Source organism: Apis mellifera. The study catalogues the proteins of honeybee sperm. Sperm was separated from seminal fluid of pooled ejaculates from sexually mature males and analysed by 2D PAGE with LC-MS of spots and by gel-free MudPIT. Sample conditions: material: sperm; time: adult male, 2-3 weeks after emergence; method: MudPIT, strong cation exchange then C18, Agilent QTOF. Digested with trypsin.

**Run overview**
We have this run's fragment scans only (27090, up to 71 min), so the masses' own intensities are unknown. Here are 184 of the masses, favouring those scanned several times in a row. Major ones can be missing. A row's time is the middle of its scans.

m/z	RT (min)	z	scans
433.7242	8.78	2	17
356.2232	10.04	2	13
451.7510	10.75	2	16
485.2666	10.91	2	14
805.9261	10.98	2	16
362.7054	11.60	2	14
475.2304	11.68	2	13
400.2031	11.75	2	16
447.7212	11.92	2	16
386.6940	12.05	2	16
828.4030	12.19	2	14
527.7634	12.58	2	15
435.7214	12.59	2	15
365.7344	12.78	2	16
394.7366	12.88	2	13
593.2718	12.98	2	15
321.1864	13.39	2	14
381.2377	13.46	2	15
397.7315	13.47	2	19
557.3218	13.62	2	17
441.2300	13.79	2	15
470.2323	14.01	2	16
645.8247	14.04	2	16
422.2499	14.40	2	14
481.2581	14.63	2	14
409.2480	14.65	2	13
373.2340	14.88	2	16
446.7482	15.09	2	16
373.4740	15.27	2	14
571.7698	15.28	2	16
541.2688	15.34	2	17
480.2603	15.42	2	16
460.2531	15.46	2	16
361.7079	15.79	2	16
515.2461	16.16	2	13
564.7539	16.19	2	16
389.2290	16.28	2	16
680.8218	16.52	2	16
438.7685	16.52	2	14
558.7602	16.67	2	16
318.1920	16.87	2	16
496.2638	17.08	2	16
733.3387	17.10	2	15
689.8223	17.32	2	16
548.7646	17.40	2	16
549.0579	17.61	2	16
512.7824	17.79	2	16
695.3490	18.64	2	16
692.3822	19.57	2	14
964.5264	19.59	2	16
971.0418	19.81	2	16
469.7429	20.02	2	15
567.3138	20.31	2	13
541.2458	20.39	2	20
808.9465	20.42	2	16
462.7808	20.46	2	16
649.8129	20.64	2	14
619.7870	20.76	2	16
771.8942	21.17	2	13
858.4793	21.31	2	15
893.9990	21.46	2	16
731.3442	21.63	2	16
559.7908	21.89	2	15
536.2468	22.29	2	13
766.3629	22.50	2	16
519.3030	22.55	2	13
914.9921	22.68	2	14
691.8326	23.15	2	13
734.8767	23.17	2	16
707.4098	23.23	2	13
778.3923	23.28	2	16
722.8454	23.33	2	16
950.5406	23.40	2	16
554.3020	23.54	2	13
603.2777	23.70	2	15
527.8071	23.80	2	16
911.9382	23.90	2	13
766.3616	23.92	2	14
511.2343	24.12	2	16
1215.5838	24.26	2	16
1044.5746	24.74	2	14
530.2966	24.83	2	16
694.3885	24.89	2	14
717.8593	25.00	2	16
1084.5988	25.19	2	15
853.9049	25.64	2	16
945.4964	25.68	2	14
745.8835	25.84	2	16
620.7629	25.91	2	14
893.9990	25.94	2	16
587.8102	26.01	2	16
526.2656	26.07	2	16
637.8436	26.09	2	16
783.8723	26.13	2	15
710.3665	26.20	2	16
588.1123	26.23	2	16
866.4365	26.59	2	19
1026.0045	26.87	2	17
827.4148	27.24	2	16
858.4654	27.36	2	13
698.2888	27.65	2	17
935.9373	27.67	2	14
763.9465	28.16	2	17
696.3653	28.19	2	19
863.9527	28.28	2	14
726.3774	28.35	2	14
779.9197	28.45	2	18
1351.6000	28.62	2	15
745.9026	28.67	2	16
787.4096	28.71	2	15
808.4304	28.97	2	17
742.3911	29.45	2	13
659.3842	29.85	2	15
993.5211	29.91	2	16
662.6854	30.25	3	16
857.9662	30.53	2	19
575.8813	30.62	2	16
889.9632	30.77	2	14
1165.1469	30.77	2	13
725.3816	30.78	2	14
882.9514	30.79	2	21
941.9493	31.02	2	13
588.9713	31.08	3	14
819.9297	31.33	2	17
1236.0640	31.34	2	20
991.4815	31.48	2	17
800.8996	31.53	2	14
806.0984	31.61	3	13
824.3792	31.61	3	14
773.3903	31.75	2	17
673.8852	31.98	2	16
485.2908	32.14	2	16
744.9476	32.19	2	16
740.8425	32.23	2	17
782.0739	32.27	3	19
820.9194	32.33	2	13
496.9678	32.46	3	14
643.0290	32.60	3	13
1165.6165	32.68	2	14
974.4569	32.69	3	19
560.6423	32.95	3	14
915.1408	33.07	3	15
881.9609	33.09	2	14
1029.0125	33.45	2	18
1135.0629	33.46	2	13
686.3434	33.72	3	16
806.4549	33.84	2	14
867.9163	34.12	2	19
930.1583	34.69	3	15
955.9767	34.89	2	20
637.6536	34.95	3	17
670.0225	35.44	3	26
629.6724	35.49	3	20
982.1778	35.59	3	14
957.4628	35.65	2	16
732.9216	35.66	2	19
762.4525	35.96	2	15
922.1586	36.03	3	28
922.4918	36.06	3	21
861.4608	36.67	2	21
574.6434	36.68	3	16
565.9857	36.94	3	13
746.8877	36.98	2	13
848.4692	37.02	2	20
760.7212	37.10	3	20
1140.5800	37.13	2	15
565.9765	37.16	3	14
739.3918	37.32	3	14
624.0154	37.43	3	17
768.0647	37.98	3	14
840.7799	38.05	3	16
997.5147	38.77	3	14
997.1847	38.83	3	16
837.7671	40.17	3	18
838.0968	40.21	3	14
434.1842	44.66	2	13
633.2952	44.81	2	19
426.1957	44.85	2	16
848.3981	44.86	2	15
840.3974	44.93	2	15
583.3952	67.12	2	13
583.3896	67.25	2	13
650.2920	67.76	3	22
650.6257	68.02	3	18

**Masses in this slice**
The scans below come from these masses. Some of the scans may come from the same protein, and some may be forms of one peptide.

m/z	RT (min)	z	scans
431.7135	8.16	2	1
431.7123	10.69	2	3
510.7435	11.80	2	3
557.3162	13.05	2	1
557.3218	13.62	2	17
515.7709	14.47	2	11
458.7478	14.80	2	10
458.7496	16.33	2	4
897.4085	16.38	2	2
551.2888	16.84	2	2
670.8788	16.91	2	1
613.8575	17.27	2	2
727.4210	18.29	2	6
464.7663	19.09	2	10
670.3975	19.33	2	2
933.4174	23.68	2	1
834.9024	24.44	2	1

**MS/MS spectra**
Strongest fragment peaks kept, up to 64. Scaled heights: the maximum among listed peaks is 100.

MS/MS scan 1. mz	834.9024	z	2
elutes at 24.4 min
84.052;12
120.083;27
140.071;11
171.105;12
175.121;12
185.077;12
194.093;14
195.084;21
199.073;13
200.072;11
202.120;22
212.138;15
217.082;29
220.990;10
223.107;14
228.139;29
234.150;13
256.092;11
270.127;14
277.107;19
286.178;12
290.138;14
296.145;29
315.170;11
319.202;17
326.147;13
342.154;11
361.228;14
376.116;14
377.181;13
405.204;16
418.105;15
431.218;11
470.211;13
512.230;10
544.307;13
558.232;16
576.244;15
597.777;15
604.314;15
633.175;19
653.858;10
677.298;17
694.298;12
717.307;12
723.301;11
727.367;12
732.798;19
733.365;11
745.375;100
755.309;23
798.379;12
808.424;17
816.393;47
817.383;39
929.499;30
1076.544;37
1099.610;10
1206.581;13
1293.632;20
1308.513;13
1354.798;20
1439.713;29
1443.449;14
Fragment matches:
immonium F 120.083
y(1) 175.121
a(2) 202.120
b(3) 377.181
b(5)-NH3 576.244
b(6)-NH3 723.301
y(6)-H2O 727.367
y(6) 745.375
y(7)-H2O 798.379
y(7) 816.393
y(8) 929.499
y(9) 1076.544
y(12) 1439.713
Ranked matches:
1. QTFSEFLAPTGEWR: 0.99
Protein: Cytochrome c oxidase subunit 4 (412396, A0A7M7LQ69)

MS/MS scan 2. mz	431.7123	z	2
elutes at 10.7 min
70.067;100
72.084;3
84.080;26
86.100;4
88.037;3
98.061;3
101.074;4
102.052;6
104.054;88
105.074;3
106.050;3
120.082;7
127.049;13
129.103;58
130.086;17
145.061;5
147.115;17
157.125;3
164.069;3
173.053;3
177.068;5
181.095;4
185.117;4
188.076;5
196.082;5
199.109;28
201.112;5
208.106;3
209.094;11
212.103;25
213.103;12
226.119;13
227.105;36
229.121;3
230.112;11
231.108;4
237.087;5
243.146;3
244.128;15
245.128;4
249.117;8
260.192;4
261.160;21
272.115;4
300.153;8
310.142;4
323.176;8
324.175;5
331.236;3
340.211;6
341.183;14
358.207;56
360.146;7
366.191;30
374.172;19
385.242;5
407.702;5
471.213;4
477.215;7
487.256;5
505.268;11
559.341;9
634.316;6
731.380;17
Fragment matches:
immonium P 70.067
immonium K-NH3 84.080
immonium M 104.054
immonium F 120.082
y(1)-H2O 129.103
y(1)-NH3 130.086
y(1) 147.115
internal PE-CO 199.109
a(2) 201.112
internal PE-H2O 209.094
internal PN 212.103
internal PE 227.105
y(2)-H2O 243.146
y(2)-NH3 244.128
internal FP 245.128
y(2) 261.160
y(3)-NH3 341.183
y(3) 358.207
y(6)(2+) 366.191
internal PEF 374.172
y(4) 505.268
y(5) 634.316
y(6) 731.380
Ranked matches:
1. MPEFPNK: 0.90
Protein: Cytochrome c oxidase subunit 4 (412396, A0A7M7LQ69)

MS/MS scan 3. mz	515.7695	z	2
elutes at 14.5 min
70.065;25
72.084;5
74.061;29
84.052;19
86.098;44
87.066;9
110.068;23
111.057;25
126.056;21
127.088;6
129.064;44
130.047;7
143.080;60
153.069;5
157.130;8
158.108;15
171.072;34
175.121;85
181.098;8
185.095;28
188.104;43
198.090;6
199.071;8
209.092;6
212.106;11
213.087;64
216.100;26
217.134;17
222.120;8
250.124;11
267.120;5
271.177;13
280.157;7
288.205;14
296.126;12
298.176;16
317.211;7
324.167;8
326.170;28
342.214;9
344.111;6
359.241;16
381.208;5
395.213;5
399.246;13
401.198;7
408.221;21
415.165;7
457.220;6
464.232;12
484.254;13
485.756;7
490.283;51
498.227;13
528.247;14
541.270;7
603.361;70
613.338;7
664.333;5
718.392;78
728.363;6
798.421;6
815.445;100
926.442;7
Fragment matches:
immonium P 70.065
immonium T 74.061
immonium L/I 86.098
y(1) 175.121
internal PD-CO 185.095
a(2) 188.104
b(2)-H2O 198.090
b(2)-NH3 199.071
internal PD 213.087
b(2) 216.100
y(2)-NH3 271.177
y(2) 288.205
b(3)-NH3 296.126
internal PDI 326.170
y(3)-NH3 342.214
y(3) 359.241
y(7)(2+) 408.221
internal PDIM 457.220
y(4) 490.283
internal PDIMA 528.247
b(5) 541.270
y(5) 603.361
y(6) 718.392
y(7)-NH3 798.421
y(7) 815.445
Ranked matches:
1. NTPDIMALR: 0.99
Protein: Cytochrome c oxidase subunit 4 (412396, A0A7M7LQ69)

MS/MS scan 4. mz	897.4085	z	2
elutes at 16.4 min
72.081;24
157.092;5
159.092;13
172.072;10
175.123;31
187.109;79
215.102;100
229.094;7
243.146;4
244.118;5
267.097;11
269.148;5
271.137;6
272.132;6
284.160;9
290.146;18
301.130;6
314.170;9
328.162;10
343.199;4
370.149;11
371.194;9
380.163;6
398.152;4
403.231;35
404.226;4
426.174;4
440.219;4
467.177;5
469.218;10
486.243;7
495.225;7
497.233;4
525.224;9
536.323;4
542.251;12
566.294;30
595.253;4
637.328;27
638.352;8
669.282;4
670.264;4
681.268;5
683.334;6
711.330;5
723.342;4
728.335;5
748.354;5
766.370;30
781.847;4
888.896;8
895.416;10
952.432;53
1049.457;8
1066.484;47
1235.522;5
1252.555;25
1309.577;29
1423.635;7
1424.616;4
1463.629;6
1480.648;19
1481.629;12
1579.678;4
Fragment matches:
immonium V 72.081
immonium W 159.092
internal GN 172.072
y(1) 175.123
a(2) 187.109
b(2) 215.102
internal GNG 229.094
internal VGN 271.137
y(2)-H2O 272.132
y(2) 290.146
internal WN 301.130
b(3) 314.170
internal VGNG 328.162
a(4) 343.199
b(4) 371.194
y(3) 403.231
b(6)-NH3 525.224
b(6) 542.251
y(4) 566.294
y(5) 637.328
b(7) 728.335
y(6)-H2O 748.354
y(6) 766.370
y(14)-NH3(2+) 781.847
precursor-NH3(2+) 888.896
y(7) 895.416
y(8) 952.432
y(9)-NH3 1049.457
y(9) 1066.484
y(10)-NH3 1235.522
y(10) 1252.555
y(11) 1309.577
y(12) 1423.635
y(12) iso1 1424.616
y(13)-NH3 1463.629
y(13) 1480.648
y(13) iso1 1481.629
Ranked matches:
1. DVVGNGWNGEEAYLDR: 0.99
Protein: Cytochrome c oxidase subunit 4 (412396, A0A7M7LQ69)

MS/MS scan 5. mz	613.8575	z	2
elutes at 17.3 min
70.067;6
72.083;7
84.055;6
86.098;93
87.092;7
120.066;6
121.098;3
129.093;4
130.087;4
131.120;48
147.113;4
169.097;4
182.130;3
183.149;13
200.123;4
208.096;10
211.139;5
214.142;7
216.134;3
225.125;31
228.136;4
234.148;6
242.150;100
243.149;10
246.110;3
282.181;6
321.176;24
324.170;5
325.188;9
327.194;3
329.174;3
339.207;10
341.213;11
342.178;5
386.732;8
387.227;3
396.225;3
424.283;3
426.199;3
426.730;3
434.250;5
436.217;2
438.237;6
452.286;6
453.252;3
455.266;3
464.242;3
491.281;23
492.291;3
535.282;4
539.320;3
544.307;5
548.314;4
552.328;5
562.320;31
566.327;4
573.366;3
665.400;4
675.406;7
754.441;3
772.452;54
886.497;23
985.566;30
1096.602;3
Fragment matches:
immonium P 70.067
immonium V 72.083
immonium L/I 86.098
y(1)-NH3 130.087
y(1) 147.113
y(2)-H2O 216.134
b(2)-NH3 225.125
internal QV 228.136
y(2) 234.148
b(2) 242.150
internal PIA 282.181
y(3) 321.176
internal NPI 325.188
internal PIAG 339.207
b(3) 341.213
internal QVN 342.178
y(8)(2+) 386.732
y(8)(2+) iso1 387.227
internal NPIA 396.225
b(4)-NH3 438.237
internal PIAGI 452.286
b(4) 455.266
y(5) 491.281
y(5) iso1 492.291
b(5)-NH3 535.282
internal PIAGIS 539.320
y(6)-H2O 544.307
y(11)-H2O(2+) 548.314
y(6) 562.320
b(6) 665.400
y(7) 675.406
y(8)-H2O 754.441
y(8) 772.452
y(9) 886.497
y(10) 985.566
y(11)-NH3 1096.602
Ranked matches:
1. LQVNPIAGISSK: 0.99
Protein: Cytochrome c oxidase subunit 4 (412396, A0A7M7LQ69)

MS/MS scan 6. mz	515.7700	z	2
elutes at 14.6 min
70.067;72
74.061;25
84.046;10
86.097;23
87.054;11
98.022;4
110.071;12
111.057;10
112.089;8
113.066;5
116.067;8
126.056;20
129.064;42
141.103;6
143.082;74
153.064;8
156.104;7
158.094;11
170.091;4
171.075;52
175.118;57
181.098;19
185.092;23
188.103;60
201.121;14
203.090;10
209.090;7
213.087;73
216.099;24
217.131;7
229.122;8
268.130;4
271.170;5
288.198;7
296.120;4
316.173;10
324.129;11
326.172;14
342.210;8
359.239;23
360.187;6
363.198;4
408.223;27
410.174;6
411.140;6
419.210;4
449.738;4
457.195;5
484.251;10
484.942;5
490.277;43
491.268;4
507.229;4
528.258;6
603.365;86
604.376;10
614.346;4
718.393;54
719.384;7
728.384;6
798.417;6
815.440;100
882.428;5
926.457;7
Same precursor as scan 3 and at about the same time. The peaks in common include scan 3's y(1), y(2), y(3), y(4), y(5), y(6), y(7) and y(7)(2+).
Fragment matches:
immonium P 70.067
immonium T 74.061
immonium L/I 86.097
a(1) 87.054
immonium R-NH3 112.089
y(1)-NH3 158.094
y(1) 175.118
internal PD-CO 185.092
a(2) 188.103
internal PD 213.087
b(2) 216.099
y(2)-NH3 271.170
y(2) 288.198
b(3)-NH3 296.120
internal IMA 316.173
internal PDI 326.172
y(3)-NH3 342.210
y(3) 359.239
y(7)(2+) 408.223
b(4)-H2O 410.174
b(4)-NH3 411.140
y(8)-H2O(2+) 449.738
y(4) 490.277
y(5) 603.365
y(5) iso1 604.376
y(6) 718.393
y(6) iso1 719.384
y(7)-NH3 798.417
y(7) 815.440
Ranked matches:
1. NTPDIMALR: 0.99
Protein: Cytochrome c oxidase subunit 4 (412396, A0A7M7LQ69)

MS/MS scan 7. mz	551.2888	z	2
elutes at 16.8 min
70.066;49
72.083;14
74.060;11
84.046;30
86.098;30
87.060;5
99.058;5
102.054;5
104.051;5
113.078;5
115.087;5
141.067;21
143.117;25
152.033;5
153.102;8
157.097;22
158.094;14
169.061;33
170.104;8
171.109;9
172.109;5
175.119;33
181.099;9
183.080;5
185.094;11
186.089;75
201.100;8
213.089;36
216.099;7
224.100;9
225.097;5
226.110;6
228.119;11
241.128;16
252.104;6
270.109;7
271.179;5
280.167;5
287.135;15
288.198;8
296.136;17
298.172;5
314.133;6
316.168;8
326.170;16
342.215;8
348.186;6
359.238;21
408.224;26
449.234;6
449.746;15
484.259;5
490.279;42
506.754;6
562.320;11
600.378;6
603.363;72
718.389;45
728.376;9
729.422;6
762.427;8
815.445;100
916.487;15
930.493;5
Compared with scan 6, this peptide measures about 71.04 Da heavier. Shared peaks include scan 6's y(1), y(2), y(3), y(4), y(5), y(6), y(7) and y(7)(2+). Moved by the same mass: that scan's b(2) to 287.135 (b(3) here).
Fragment matches:
immonium P 70.066
immonium T 74.060
immonium L/I 86.098
immonium M 104.051
a(2) 158.094
b(2)-NH3 169.061
y(1) 175.119
internal PD-CO 185.094
b(2) 186.089
internal PD 213.089
internal NT 216.099
b(3)-NH3 270.109
y(2)-NH3 271.179
b(3) 287.135
y(2) 288.198
internal TPD 314.133
internal IMA 316.168
internal PDI 326.170
y(3)-NH3 342.215
y(3) 359.238
y(7)(2+) 408.224
y(8)-H2O(2+) 449.746
y(4) 490.279
y(9)-H2O(2+) 506.754
y(5) 603.363
y(6) 718.389
y(7) 815.445
y(8) 916.487
Ranked matches:
1. ANTPDIMALR: 0.99
Protein: Cytochrome c oxidase subunit 4 (412396, A0A7M7LQ69)

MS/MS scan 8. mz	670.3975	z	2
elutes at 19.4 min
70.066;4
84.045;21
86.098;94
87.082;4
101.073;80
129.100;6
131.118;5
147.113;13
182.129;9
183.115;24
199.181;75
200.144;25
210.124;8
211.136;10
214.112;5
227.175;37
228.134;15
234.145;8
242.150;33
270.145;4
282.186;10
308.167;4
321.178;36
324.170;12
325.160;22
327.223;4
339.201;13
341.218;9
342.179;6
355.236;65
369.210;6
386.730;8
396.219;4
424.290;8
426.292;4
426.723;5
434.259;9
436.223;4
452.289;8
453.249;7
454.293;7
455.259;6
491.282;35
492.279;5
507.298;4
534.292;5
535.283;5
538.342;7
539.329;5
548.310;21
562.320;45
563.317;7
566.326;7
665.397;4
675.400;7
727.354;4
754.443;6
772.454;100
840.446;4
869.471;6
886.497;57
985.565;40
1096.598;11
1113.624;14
Against scan 5, this peptide measures about 113.08 Da heavier. The peaks in common include scan 5's y(3), y(5), y(6), y(7), y(8), y(8)(2+), y(9) and y(10). Moved by the same mass: scan 5's b(2) to 355.236 (b(3) here).
Fragment matches:
immonium P 70.066
immonium Q-NH3 84.045
immonium L/I 86.098
immonium Q 101.073
y(1)-H2O 129.100
y(1) 147.113
a(2) 199.181
b(2) 227.175
internal QV 228.134
y(2) 234.145
internal LQ 242.150
y(3) 321.178
internal PIAG 339.201
internal LQV 341.218
internal QVN 342.179
b(3) 355.236
y(8)(2+) 386.730
internal NPIA 396.219
y(4) 434.259
internal PIAGI 452.289
internal LQVN 455.259
y(5) 491.282
y(5) iso1 492.279
y(11)-H2O(2+) 548.310
y(6) 562.320
y(6) iso1 563.317
b(6) 665.397
y(7) 675.400
y(8)-H2O 754.443
y(8) 772.454
y(9)-NH3 869.471
y(9) 886.497
y(10) 985.565
y(11)-NH3 1096.598
y(11) 1113.624
Ranked matches:
1. LLQVNPIAGISSK: 0.99
Protein: Cytochrome c oxidase subunit 4 (412396, A0A7M7LQ69)

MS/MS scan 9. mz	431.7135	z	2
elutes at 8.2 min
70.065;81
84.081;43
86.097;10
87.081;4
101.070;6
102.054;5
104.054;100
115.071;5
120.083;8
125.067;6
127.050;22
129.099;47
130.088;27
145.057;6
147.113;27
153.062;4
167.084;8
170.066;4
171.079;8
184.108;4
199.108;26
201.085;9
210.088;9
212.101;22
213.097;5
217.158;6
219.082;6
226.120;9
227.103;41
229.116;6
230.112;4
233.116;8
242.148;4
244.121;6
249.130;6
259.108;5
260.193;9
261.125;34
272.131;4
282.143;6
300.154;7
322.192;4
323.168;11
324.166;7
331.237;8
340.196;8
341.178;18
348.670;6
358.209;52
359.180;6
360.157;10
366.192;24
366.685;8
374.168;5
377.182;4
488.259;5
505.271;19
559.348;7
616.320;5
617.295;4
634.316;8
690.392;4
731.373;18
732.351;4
Same precursor as scan 2, but 2 min earlier. Recurring here: that scan's y(1), y(3), y(4), y(5), y(6) and y(6)(2+).
Fragment matches:
immonium P 70.065
immonium K-NH3 84.081
immonium E 102.054
immonium M 104.054
immonium F 120.083
y(1)-H2O 129.099
y(1)-NH3 130.088
y(1) 147.113
internal PN-CO 184.108
internal PE-CO 199.108
internal PN 212.101
internal PE 227.103
y(3)-H2O 340.196
y(3)-NH3 341.178
y(3) 358.209
y(6)(2+) 366.192
internal PEF 374.168
y(4)-NH3 488.259
y(4) 505.271
y(5)-H2O 616.320
y(5)-NH3 617.295
y(5) 634.316
y(6) 731.373
Ranked matches:
1. MPEFPNK: 0.90
Protein: Cytochrome c oxidase subunit 4 (412396, A0A7M7LQ69)

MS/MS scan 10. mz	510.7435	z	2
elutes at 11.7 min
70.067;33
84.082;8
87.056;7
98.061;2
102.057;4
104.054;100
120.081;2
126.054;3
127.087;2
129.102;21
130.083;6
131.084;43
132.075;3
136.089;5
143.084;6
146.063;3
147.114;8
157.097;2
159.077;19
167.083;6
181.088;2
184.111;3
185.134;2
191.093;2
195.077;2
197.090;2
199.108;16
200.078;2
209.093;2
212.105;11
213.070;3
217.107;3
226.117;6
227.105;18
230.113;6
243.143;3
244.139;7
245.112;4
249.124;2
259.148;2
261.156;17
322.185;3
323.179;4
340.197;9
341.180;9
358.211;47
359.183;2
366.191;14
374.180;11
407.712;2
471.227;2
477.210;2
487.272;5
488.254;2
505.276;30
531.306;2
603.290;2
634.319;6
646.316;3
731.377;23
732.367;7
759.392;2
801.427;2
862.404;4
Compared with scan 9, this peptide measures about 158.06 Da heavier. Shared peaks include scan 9's y(1), y(3), y(4), y(5), y(6) and y(6)(2+).
Fragment matches:
immonium P 70.067
immonium K-NH3 84.082
immonium N 87.056
immonium E 102.057
immonium M 104.054
immonium F 120.081
y(1)-H2O 129.102
y(1)-NH3 130.083
a(2) 131.084
y(1) 147.114
b(2) 159.077
internal PN-CO 184.111
internal PE-CO 199.108
internal PE-H2O 209.093
internal PN 212.105
internal PE 227.105
y(2)-H2O 243.143
y(2) 261.156
y(3)-H2O 340.197
y(3)-NH3 341.180
y(3) 358.211
y(6)(2+) 366.191
internal PEFP 471.227
y(4)-H2O 487.272
y(4)-NH3 488.254
y(4) 505.276
y(5) 634.319
y(6) 731.377
y(7) 862.404
Ranked matches:
1. SAMPEFPNK: 0.99
Protein: Cytochrome c oxidase subunit 4 (412396, A0A7M7LQ69)

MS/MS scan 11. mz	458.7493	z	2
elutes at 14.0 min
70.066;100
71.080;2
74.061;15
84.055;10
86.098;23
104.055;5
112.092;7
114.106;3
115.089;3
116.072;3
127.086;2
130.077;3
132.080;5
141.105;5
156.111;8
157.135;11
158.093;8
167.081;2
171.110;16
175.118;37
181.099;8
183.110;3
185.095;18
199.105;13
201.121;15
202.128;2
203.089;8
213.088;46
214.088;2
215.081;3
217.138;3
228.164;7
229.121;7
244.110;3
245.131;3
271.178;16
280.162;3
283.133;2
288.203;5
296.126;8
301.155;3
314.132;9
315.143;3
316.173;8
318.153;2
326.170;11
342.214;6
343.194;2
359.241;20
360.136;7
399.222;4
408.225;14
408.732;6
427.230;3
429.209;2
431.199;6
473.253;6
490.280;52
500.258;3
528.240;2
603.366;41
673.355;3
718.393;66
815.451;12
Compared with scan 3, this peptide measures about 114.04 Da lighter. Shared peaks include scan 3's y(1), y(2), y(3), y(4), y(5), y(6), y(7) and y(7)(2+).
Fragment matches:
immonium P 70.066
a(1) 74.061
immonium L/I 86.098
immonium M 104.055
y(1)-NH3 158.093
a(2) 171.110
y(1) 175.118
b(2)-H2O 181.099
internal PD-CO 185.095
b(2) 199.105
internal DI-CO 201.121
internal DI-CO iso1 202.128
internal PD 213.088
internal PD iso1 214.088
internal IM-CO 217.138
internal DI 229.121
internal IM 245.131
y(2)-NH3 271.178
y(2) 288.203
b(3)-H2O 296.126
b(3) 314.132
internal IMA 316.173
internal PDI 326.170
y(3)-NH3 342.214
y(3) 359.241
y(7)-H2O(2+) 399.222
y(7)(2+) 408.225
y(7)(2+) iso1 408.732
internal DIMA 431.199
y(4)-NH3 473.253
y(4) 490.280
y(5) 603.366
y(6) 718.393
y(7) 815.451
Ranked matches:
1. TPDIMALR: 0.99
Protein: Cytochrome c oxidase subunit 4 (412396, A0A7M7LQ69)

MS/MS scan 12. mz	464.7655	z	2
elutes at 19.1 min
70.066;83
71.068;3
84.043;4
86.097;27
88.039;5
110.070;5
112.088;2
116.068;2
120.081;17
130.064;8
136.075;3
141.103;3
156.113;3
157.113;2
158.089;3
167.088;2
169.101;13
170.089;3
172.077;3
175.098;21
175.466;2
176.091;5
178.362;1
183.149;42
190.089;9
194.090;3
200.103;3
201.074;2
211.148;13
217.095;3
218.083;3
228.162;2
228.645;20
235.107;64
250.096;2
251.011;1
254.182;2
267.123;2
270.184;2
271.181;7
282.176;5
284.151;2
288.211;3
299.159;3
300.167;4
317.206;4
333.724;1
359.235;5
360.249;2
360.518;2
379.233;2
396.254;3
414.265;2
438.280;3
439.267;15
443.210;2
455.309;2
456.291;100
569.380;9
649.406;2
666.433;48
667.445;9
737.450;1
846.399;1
Fragment matches:
immonium P 70.066
immonium P iso1 71.068
immonium L/I 86.097
a(1) 88.039
immonium R-NH3 112.088
immonium F 120.081
internal PA-CO 141.103
y(1)-NH3 158.089
internal PA 169.101
internal PL-CO 183.149
internal PL 211.148
y(4)(2+) 228.645
a(2) 235.107
y(2)-NH3 271.181
y(2) 288.211
y(6)(2+) 333.724
y(3) 359.235
internal PLPA 379.233
y(4)-H2O 438.280
y(4)-NH3 439.267
y(4) 456.291
y(5) 569.380
y(6)-NH3 649.406
y(6) 666.433
y(6) iso1 667.445
Ranked matches:
1. DFPLPAIR: 0.99
Protein: Cytochrome c oxidase subunit 4 (412396, A0A7M7LQ69)

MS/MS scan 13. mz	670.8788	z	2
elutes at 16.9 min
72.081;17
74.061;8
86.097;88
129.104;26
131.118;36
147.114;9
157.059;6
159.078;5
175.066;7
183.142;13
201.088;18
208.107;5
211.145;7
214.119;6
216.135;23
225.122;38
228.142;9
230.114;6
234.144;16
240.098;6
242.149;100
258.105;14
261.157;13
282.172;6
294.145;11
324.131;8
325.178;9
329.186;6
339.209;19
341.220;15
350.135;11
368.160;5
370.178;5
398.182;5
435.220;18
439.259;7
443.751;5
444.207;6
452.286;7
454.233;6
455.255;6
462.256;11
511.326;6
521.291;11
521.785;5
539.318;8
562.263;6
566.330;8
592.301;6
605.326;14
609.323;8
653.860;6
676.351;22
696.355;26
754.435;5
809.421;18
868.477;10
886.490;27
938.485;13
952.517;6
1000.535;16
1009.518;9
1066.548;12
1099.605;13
Against scan 5, this peptide measures about 114.04 Da heavier. Recurring here: scan 5's b(2), b(3) and b(4). Shifted by that mass: that scan's y(1) to 261.157 (y(2) here), y(3) to 435.220 (y(4) here), y(5) to 605.326 (y(6) here), y(6) to 676.351 (y(7) here), y(8) to 886.490 (y(9) here).
Fragment matches:
immonium V 72.081
immonium L/I 86.097
internal PI 211.145
internal VN 214.119
internal SK 216.135
b(2)-NH3 225.122
b(2) 242.149
y(2) 261.157
internal AGIS 329.186
b(3) 341.220
y(4) 435.220
y(9)(2+) 443.751
internal PIAGI 452.286
b(4) 455.255
internal PIAGIS 539.318
y(6) 605.326
y(7) 676.351
y(9)-H2O 868.477
y(9) 886.490
y(10) 1000.535
y(11) 1099.605
Ranked matches:
1. LQVNPIAGISSKN: 0.99
Protein: Cytochrome c oxidase subunit 4 (412396, A0A7M7LQ69)

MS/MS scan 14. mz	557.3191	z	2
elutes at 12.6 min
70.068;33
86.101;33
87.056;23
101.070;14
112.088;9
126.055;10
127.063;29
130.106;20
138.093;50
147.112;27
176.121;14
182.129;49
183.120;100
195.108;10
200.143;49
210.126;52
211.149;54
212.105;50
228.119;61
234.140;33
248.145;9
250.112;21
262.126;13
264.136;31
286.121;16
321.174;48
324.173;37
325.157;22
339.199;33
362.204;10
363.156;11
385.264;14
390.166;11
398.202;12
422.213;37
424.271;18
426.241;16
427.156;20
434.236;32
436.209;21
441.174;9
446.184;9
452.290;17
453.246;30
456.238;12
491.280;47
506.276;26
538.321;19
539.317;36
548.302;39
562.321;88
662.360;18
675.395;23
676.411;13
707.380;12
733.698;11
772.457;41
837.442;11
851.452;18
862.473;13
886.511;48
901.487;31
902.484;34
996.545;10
Compared with scan 5, the neutral mass is about 113.08 Da lighter. The peaks in common include scan 5's y(1), y(3), y(5), y(6), y(7), y(8) and y(9).
Fragment matches:
immonium P 70.068
immonium N 87.056
a(1) 101.070
y(1) 147.112
a(2) 200.143
b(2)-H2O 210.126
y(2) 234.140
y(3) 321.174
b(3)-H2O 324.173
b(3)-NH3 325.157
internal PIAG 339.199
b(4)-NH3 422.213
internal PIAGI 452.290
y(5) 491.280
internal PIAGIS 539.317
precursor-H2O(2+) 548.302
y(6) 562.321
b(7)-H2O 662.360
y(7) 675.395
y(8) 772.457
b(9)-H2O 862.473
y(9) 886.511
Ranked matches:
1. QVNPIAGISSK: 0.99
Protein: Cytochrome c oxidase subunit 4 (412396, A0A7M7LQ69)

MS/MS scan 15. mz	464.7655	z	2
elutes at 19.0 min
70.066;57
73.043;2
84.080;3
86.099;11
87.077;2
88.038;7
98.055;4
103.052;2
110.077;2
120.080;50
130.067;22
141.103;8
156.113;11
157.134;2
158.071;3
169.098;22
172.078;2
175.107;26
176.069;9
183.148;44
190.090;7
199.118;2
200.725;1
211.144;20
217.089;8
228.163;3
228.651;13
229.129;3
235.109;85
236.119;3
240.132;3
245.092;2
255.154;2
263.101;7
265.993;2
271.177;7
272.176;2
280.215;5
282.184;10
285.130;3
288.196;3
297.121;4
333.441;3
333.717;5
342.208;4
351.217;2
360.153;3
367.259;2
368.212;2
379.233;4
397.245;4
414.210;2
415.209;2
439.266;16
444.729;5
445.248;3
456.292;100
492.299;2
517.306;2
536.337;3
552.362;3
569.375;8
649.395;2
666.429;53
Same precursor as scan 12 and at about the same time. Shared peaks include that scan's y(4), y(4)(2+), y(5), y(6) and y(6)(2+).
Fragment matches:
immonium P 70.066
immonium L/I 86.099
a(1) 88.038
immonium F 120.080
internal PA-CO 141.103
internal PA 169.098
internal PL-CO 183.148
internal PL 211.144
y(4)(2+) 228.651
a(2) 235.109
b(2)-H2O 245.092
b(2) 263.101
y(2)-NH3 271.177
y(2)-NH3 iso1 272.176
internal LPA 282.184
y(6)(2+) 333.717
y(3)-NH3 342.208
b(3) 360.153
internal PLPA 379.233
y(4)-NH3 439.266
y(4) 456.292
y(5) 569.375
y(6)-NH3 649.395
y(6) 666.429
Ranked matches:
1. DFPLPAIR: 0.98
Protein: Cytochrome c oxidase subunit 4 (412396, A0A7M7LQ69)

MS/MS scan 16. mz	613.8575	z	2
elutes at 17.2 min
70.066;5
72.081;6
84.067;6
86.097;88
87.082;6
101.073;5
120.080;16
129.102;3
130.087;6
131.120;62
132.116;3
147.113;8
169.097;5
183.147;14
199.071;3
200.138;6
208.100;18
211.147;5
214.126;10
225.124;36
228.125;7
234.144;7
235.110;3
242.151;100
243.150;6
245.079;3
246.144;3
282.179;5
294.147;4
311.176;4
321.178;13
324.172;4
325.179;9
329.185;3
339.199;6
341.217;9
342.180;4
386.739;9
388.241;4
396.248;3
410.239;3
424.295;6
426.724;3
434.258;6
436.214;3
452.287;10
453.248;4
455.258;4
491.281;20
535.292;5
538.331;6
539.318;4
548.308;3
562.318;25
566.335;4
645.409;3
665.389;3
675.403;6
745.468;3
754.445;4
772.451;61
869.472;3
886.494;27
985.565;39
The same precursor as scan 5 and at about the same time. The peaks in common include scan 5's y(2), y(3), y(5), y(6), y(7), y(8), y(9) and y(10).
Fragment matches:
immonium P 70.066
immonium V 72.081
immonium L/I 86.097
immonium Q 101.073
y(1)-H2O 129.102
y(1)-NH3 130.087
y(1) 147.113
internal PI-CO 183.147
internal PI 211.147
b(2)-NH3 225.124
y(2) 234.144
b(2) 242.151
b(2) iso1 243.150
internal PIA 282.179
y(3) 321.178
internal AGIS 329.185
internal PIAG 339.199
b(3) 341.217
internal QVN 342.180
y(4) 434.258
internal PIAGI 452.287
b(4) 455.258
y(5) 491.281
b(5)-NH3 535.292
internal PIAGIS 539.318
y(11)-H2O(2+) 548.308
y(6) 562.318
b(6) 665.389
y(7) 675.403
y(8)-H2O 754.445
y(8) 772.451
y(9)-NH3 869.472
y(9) 886.494
y(10) 985.565
Ranked matches:
1. LQVNPIAGISSK: 0.99
Protein: Cytochrome c oxidase subunit 4 (412396, A0A7M7LQ69)

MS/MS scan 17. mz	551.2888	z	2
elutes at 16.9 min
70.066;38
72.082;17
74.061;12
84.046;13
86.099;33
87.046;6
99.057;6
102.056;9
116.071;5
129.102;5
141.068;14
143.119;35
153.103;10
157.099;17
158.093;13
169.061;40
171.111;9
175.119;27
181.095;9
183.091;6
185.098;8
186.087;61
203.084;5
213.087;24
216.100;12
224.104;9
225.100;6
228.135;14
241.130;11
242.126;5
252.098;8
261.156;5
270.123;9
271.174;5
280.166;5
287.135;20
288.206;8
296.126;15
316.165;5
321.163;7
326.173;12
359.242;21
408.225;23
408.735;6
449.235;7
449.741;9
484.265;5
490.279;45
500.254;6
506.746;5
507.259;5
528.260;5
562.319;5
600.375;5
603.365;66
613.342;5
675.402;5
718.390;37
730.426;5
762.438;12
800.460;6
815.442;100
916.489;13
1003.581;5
The same precursor as scan 7 and at about the same time. Recurring here: scan 7's y(2), y(3), y(4), y(5), y(6), y(7), y(7)(2+) and y(8).
Fragment matches:
immonium P 70.066
immonium T 74.061
immonium L/I 86.099
a(2) 158.093
b(2)-NH3 169.061
y(1) 175.119
b(2) 186.087
internal MA 203.084
internal PD 213.087
internal NT 216.100
y(2)-NH3 271.174
b(3) 287.135
y(2) 288.206
internal IMA 316.165
internal PDI 326.173
y(3) 359.242
y(7)(2+) 408.225
y(8)-H2O(2+) 449.741
y(4) 490.279
y(9)-NH3(2+) 507.259
y(5) 603.365
y(6) 718.390
y(7) 815.442
y(8) 916.489
Ranked matches:
1. ANTPDIMALR: 0.99
Protein: Cytochrome c oxidase subunit 4 (412396, A0A7M7LQ69)

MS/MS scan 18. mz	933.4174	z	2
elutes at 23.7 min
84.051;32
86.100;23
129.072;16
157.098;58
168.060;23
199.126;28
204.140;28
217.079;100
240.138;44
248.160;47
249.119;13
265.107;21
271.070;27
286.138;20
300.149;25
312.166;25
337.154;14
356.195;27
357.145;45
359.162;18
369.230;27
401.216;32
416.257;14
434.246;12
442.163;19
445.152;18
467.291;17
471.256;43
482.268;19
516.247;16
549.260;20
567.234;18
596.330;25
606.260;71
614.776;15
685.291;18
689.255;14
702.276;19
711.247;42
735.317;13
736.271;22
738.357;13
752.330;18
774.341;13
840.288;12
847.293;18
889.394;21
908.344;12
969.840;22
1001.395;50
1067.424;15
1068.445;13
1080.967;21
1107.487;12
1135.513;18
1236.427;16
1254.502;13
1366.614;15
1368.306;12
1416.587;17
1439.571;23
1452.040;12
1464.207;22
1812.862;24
Fragment matches:
b(2) 157.098
y(2) 248.160
b(3) 286.138
b(5)-H2O 482.268
y(5) 549.260
y(6) 606.260
y(7) 735.317
y(11)-NH3 1236.427
y(12) 1366.614
Ranked matches:
1. GVETILEEMEEGGDETK: 0.90
Protein: Histone H3.v1 isoform X1 (LOC100578668, A0A7M7GAV1)

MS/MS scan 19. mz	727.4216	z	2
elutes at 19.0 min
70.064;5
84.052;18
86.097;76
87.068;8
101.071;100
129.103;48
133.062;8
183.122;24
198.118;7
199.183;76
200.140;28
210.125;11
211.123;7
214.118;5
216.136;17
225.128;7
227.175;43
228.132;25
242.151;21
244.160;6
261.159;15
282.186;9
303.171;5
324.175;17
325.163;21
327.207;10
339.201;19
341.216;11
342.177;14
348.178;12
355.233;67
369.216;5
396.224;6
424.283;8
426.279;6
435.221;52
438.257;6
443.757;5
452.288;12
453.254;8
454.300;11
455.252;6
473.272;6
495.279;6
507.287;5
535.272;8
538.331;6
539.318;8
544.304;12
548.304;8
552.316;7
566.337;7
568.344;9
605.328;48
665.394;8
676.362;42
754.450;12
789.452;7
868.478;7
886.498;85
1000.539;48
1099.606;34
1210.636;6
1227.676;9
Against scan 13, the neutral mass is about 113.09 Da heavier. The peaks in common include that scan's y(2), y(4), y(6), y(7), y(9), y(9)(2+), y(10) and y(11). Moved by the same mass: scan 13's b(2) to 355.233 (b(3) here), b(3) to 454.300 (b(4) here), b(4) to 568.344 (b(5) here).
Fragment matches:
immonium P 70.064
immonium L/I 86.097
immonium Q 101.071
y(1) 133.062
a(2) 199.183
internal QV-CO 200.140
internal VN 214.118
internal SK 216.136
b(2) 227.175
internal QV 228.132
internal LQ 242.151
y(2) 261.159
internal PIA 282.186
internal SSK 303.171
internal PIAG 339.201
internal LQV 341.216
internal QVN 342.177
y(3) 348.178
b(3) 355.233
internal NPIA 396.224
y(4) 435.221
y(9)(2+) 443.757
internal PIAGI 452.288
b(4) 454.300
internal PIAGIS 539.318
y(5) 548.304
b(5) 568.344
y(6) 605.328
b(6) 665.394
y(7) 676.362
y(8) 789.452
y(9)-H2O 868.478
y(9) 886.498
y(10) 1000.539
y(11) 1099.606
y(12)-NH3 1210.636
y(12) 1227.676
Ranked matches:
1. LLQVNPIAGISSKN: 0.99
Protein: Cytochrome c oxidase subunit 4 (412396, A0A7M7LQ69)

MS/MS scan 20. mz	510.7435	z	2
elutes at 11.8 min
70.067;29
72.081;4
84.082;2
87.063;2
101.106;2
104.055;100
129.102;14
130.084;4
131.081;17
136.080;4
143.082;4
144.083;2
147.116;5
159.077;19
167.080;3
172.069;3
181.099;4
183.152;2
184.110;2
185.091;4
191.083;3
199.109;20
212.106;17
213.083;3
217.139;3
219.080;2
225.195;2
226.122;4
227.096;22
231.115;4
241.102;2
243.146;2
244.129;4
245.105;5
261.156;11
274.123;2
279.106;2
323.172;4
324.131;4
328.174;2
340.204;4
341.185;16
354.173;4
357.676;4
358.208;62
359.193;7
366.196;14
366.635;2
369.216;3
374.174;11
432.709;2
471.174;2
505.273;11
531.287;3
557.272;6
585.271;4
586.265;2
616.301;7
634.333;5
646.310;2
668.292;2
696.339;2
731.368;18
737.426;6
The same precursor as scan 10 and at about the same time. Recurring here: scan 10's b(2), y(1), y(2), y(3), y(4), y(5), y(6) and y(6)(2+).
Fragment matches:
immonium P 70.067
immonium K-NH3 84.082
immonium K 101.106
immonium M 104.055
y(1)-H2O 129.102
y(1)-NH3 130.084
a(2) 131.081
y(1) 147.116
b(2) 159.077
internal PN-CO 184.110
internal PN 212.106
y(2)-H2O 243.146
y(2)-NH3 244.129
y(2) 261.156
y(3)-H2O 340.204
y(3)-NH3 341.185
y(6)-NH3(2+) 357.676
y(3) 358.208
y(6)(2+) 366.196
internal PEF 374.174
y(4) 505.273
internal PEFPN 585.271
internal PEFPN iso1 586.265
y(5)-H2O 616.301
y(5) 634.333
y(6) 731.368
Ranked matches:
1. SAMPEFPNK: 0.99
Protein: Cytochrome c oxidase subunit 4 (412396, A0A7M7LQ69)

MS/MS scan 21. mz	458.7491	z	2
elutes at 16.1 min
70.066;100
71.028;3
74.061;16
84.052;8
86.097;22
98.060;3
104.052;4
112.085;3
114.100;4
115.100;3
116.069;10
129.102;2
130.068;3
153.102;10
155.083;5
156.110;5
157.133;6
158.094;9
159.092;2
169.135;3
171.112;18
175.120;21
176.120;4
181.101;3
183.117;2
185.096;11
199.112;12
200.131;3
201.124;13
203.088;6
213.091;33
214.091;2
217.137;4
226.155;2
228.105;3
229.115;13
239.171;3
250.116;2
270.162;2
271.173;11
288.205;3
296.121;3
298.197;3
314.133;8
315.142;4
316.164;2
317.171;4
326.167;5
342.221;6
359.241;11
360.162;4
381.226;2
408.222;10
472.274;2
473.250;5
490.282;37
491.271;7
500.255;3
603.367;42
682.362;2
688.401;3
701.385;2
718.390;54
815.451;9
The same precursor as scan 11, but 2 min later. Shared peaks include scan 11's y(1), y(2), y(3), y(4), y(5), y(6), y(7) and y(7)(2+).
Fragment matches:
immonium P 70.066
a(1) 74.061
immonium L/I 86.097
immonium M 104.052
immonium R-NH3 112.085
y(1)-NH3 158.094
a(2) 171.112
y(1) 175.120
y(1) iso1 176.120
b(2)-H2O 181.101
internal PD-CO 185.096
b(2) 199.112
internal DI-CO 201.124
internal MA 203.088
internal PD 213.091
internal PD iso1 214.091
internal DI 229.115
y(2)-NH3 271.173
y(2) 288.205
b(3)-H2O 296.121
b(3) 314.133
b(3) iso1 315.142
internal IMA 316.164
internal PDI 326.167
y(3)-NH3 342.221
y(3) 359.241
internal DIM 360.162
y(7)(2+) 408.222
y(4)-H2O 472.274
y(4)-NH3 473.250
y(4) 490.282
y(5) 603.367
y(6)-NH3 701.385
y(6) 718.390
y(7) 815.451
Ranked matches:
1. TPDIMALR: 0.99
Protein: Cytochrome c oxidase subunit 4 (412396, A0A7M7LQ69)

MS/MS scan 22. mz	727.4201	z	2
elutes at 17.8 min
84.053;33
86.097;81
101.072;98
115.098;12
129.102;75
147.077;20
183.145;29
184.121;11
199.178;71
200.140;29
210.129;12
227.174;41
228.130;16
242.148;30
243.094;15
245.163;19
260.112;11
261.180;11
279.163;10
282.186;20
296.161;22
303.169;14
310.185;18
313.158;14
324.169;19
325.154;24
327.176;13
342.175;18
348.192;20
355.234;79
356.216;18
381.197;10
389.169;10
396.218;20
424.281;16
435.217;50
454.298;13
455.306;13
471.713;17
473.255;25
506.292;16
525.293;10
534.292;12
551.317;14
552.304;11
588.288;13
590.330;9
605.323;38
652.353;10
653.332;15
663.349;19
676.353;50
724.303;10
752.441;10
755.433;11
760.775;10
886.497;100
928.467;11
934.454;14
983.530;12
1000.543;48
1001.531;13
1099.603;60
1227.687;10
The same precursor as scan 19. Recurring here: scan 19's b(4), y(4), y(6), y(7), y(9), y(10), y(11) and y(12).
Fragment matches:
immonium L/I 86.097
immonium Q 101.072
a(2) 199.178
internal QV-CO 200.140
b(2) 227.174
internal QV 228.130
internal LQ 242.148
internal SSK 303.169
internal QVN 342.175
y(3) 348.192
b(3) 355.234
internal NPIA 396.218
y(4) 435.217
b(4) 454.298
b(5)-NH3 551.317
y(6)-NH3 588.288
y(6) 605.323
y(7) 676.353
y(9) 886.497
y(10)-NH3 983.530
y(10) 1000.543
y(10) iso1 1001.531
y(11) 1099.603
y(12) 1227.687
Ranked matches:
1. LLQVNPIAGISSKN: 0.99
Protein: Cytochrome c oxidase subunit 4 (412396, A0A7M7LQ69)

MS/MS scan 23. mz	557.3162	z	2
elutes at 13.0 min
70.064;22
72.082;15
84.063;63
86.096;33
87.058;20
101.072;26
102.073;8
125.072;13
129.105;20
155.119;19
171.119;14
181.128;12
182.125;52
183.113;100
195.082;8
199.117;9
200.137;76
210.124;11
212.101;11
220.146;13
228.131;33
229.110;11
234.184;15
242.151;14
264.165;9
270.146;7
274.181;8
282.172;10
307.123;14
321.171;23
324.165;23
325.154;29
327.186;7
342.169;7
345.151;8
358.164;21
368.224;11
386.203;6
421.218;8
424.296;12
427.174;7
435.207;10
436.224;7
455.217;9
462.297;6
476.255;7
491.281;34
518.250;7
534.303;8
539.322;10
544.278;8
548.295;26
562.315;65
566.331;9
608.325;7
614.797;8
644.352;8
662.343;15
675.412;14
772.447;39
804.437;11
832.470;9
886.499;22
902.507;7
Same precursor as scan 14 and at about the same time. Recurring here: scan 14's y(3), y(5), y(6), y(8) and y(9).
Fragment matches:
immonium P 70.064
immonium V 72.082
immonium L/I 86.096
a(1) 101.072
a(2) 200.137
b(2)-H2O 210.124
internal NP 212.101
b(2) 228.131
internal IAG 242.151
y(3) 321.171
b(3)-H2O 324.165
b(3)-NH3 325.154
b(3) 342.169
b(4)-H2O 421.218
y(5) 491.281
b(5)-H2O 534.303
internal PIAGIS 539.322
precursor-H2O(2+) 548.295
y(6) 562.315
b(7)-H2O 662.343
y(7) 675.412
y(8) 772.447
y(9) 886.499
Ranked matches:
1. QVNPIAGISSK: 0.99
Protein: Cytochrome c oxidase subunit 4 (412396, A0A7M7LQ69)

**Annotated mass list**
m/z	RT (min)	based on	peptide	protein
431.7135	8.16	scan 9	MPEFPNK	Cytochrome c oxidase subunit 4 (A0A7M7LQ69)
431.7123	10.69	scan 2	MPEFPNK	Cytochrome c oxidase subunit 4 (A0A7M7LQ69)
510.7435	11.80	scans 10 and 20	SAMPEFPNK	Cytochrome c oxidase subunit 4 (A0A7M7LQ69)
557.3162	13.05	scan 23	QVNPIAGISSK	Cytochrome c oxidase subunit 4 (A0A7M7LQ69)
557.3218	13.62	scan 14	QVNPIAGISSK	Cytochrome c oxidase subunit 4 (A0A7M7LQ69)
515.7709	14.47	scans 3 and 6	NTPDIMALR	Cytochrome c oxidase subunit 4 (A0A7M7LQ69)
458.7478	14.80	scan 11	TPDIMALR	Cytochrome c oxidase subunit 4 (A0A7M7LQ69)
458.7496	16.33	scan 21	TPDIMALR	Cytochrome c oxidase subunit 4 (A0A7M7LQ69)
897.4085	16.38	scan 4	DVVGNGWNGEEAYLDR	Cytochrome c oxidase subunit 4 (A0A7M7LQ69)
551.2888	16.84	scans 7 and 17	ANTPDIMALR	Cytochrome c oxidase subunit 4 (A0A7M7LQ69)
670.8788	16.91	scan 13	LQVNPIAGISSKN	Cytochrome c oxidase subunit 4 (A0A7M7LQ69)
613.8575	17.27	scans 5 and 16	LQVNPIAGISSK	Cytochrome c oxidase subunit 4 (A0A7M7LQ69)
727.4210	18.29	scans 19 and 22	LLQVNPIAGISSKN	Cytochrome c oxidase subunit 4 (A0A7M7LQ69)
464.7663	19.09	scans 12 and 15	DFPLPAIR	Cytochrome c oxidase subunit 4 (A0A7M7LQ69)
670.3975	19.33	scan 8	LLQVNPIAGISSK	Cytochrome c oxidase subunit 4 (A0A7M7LQ69)
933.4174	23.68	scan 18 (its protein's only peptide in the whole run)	GVETILEEMEEGGDETK	Histone H3.v1 isoform X1 (A0A7M7GAV1) (rests on one peptide)
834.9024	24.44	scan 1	QTFSEFLAPTGEWR	Cytochrome c oxidase subunit 4 (A0A7M7LQ69)

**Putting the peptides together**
- Scans 1, 2, 3, 4, 5, 6, 7, 8, 9, 10, 11, 12, 13, 14, 15, 16, 17, 19, 20, 21, 22 and 23: 13 peptides of Cytochrome c oxidase subunit 4 (412396, A0A7M7LQ69). These scans cover residues 22-30, 35-50, 52-59, 62-71, 96-109 and 155-168 of its 168 residues.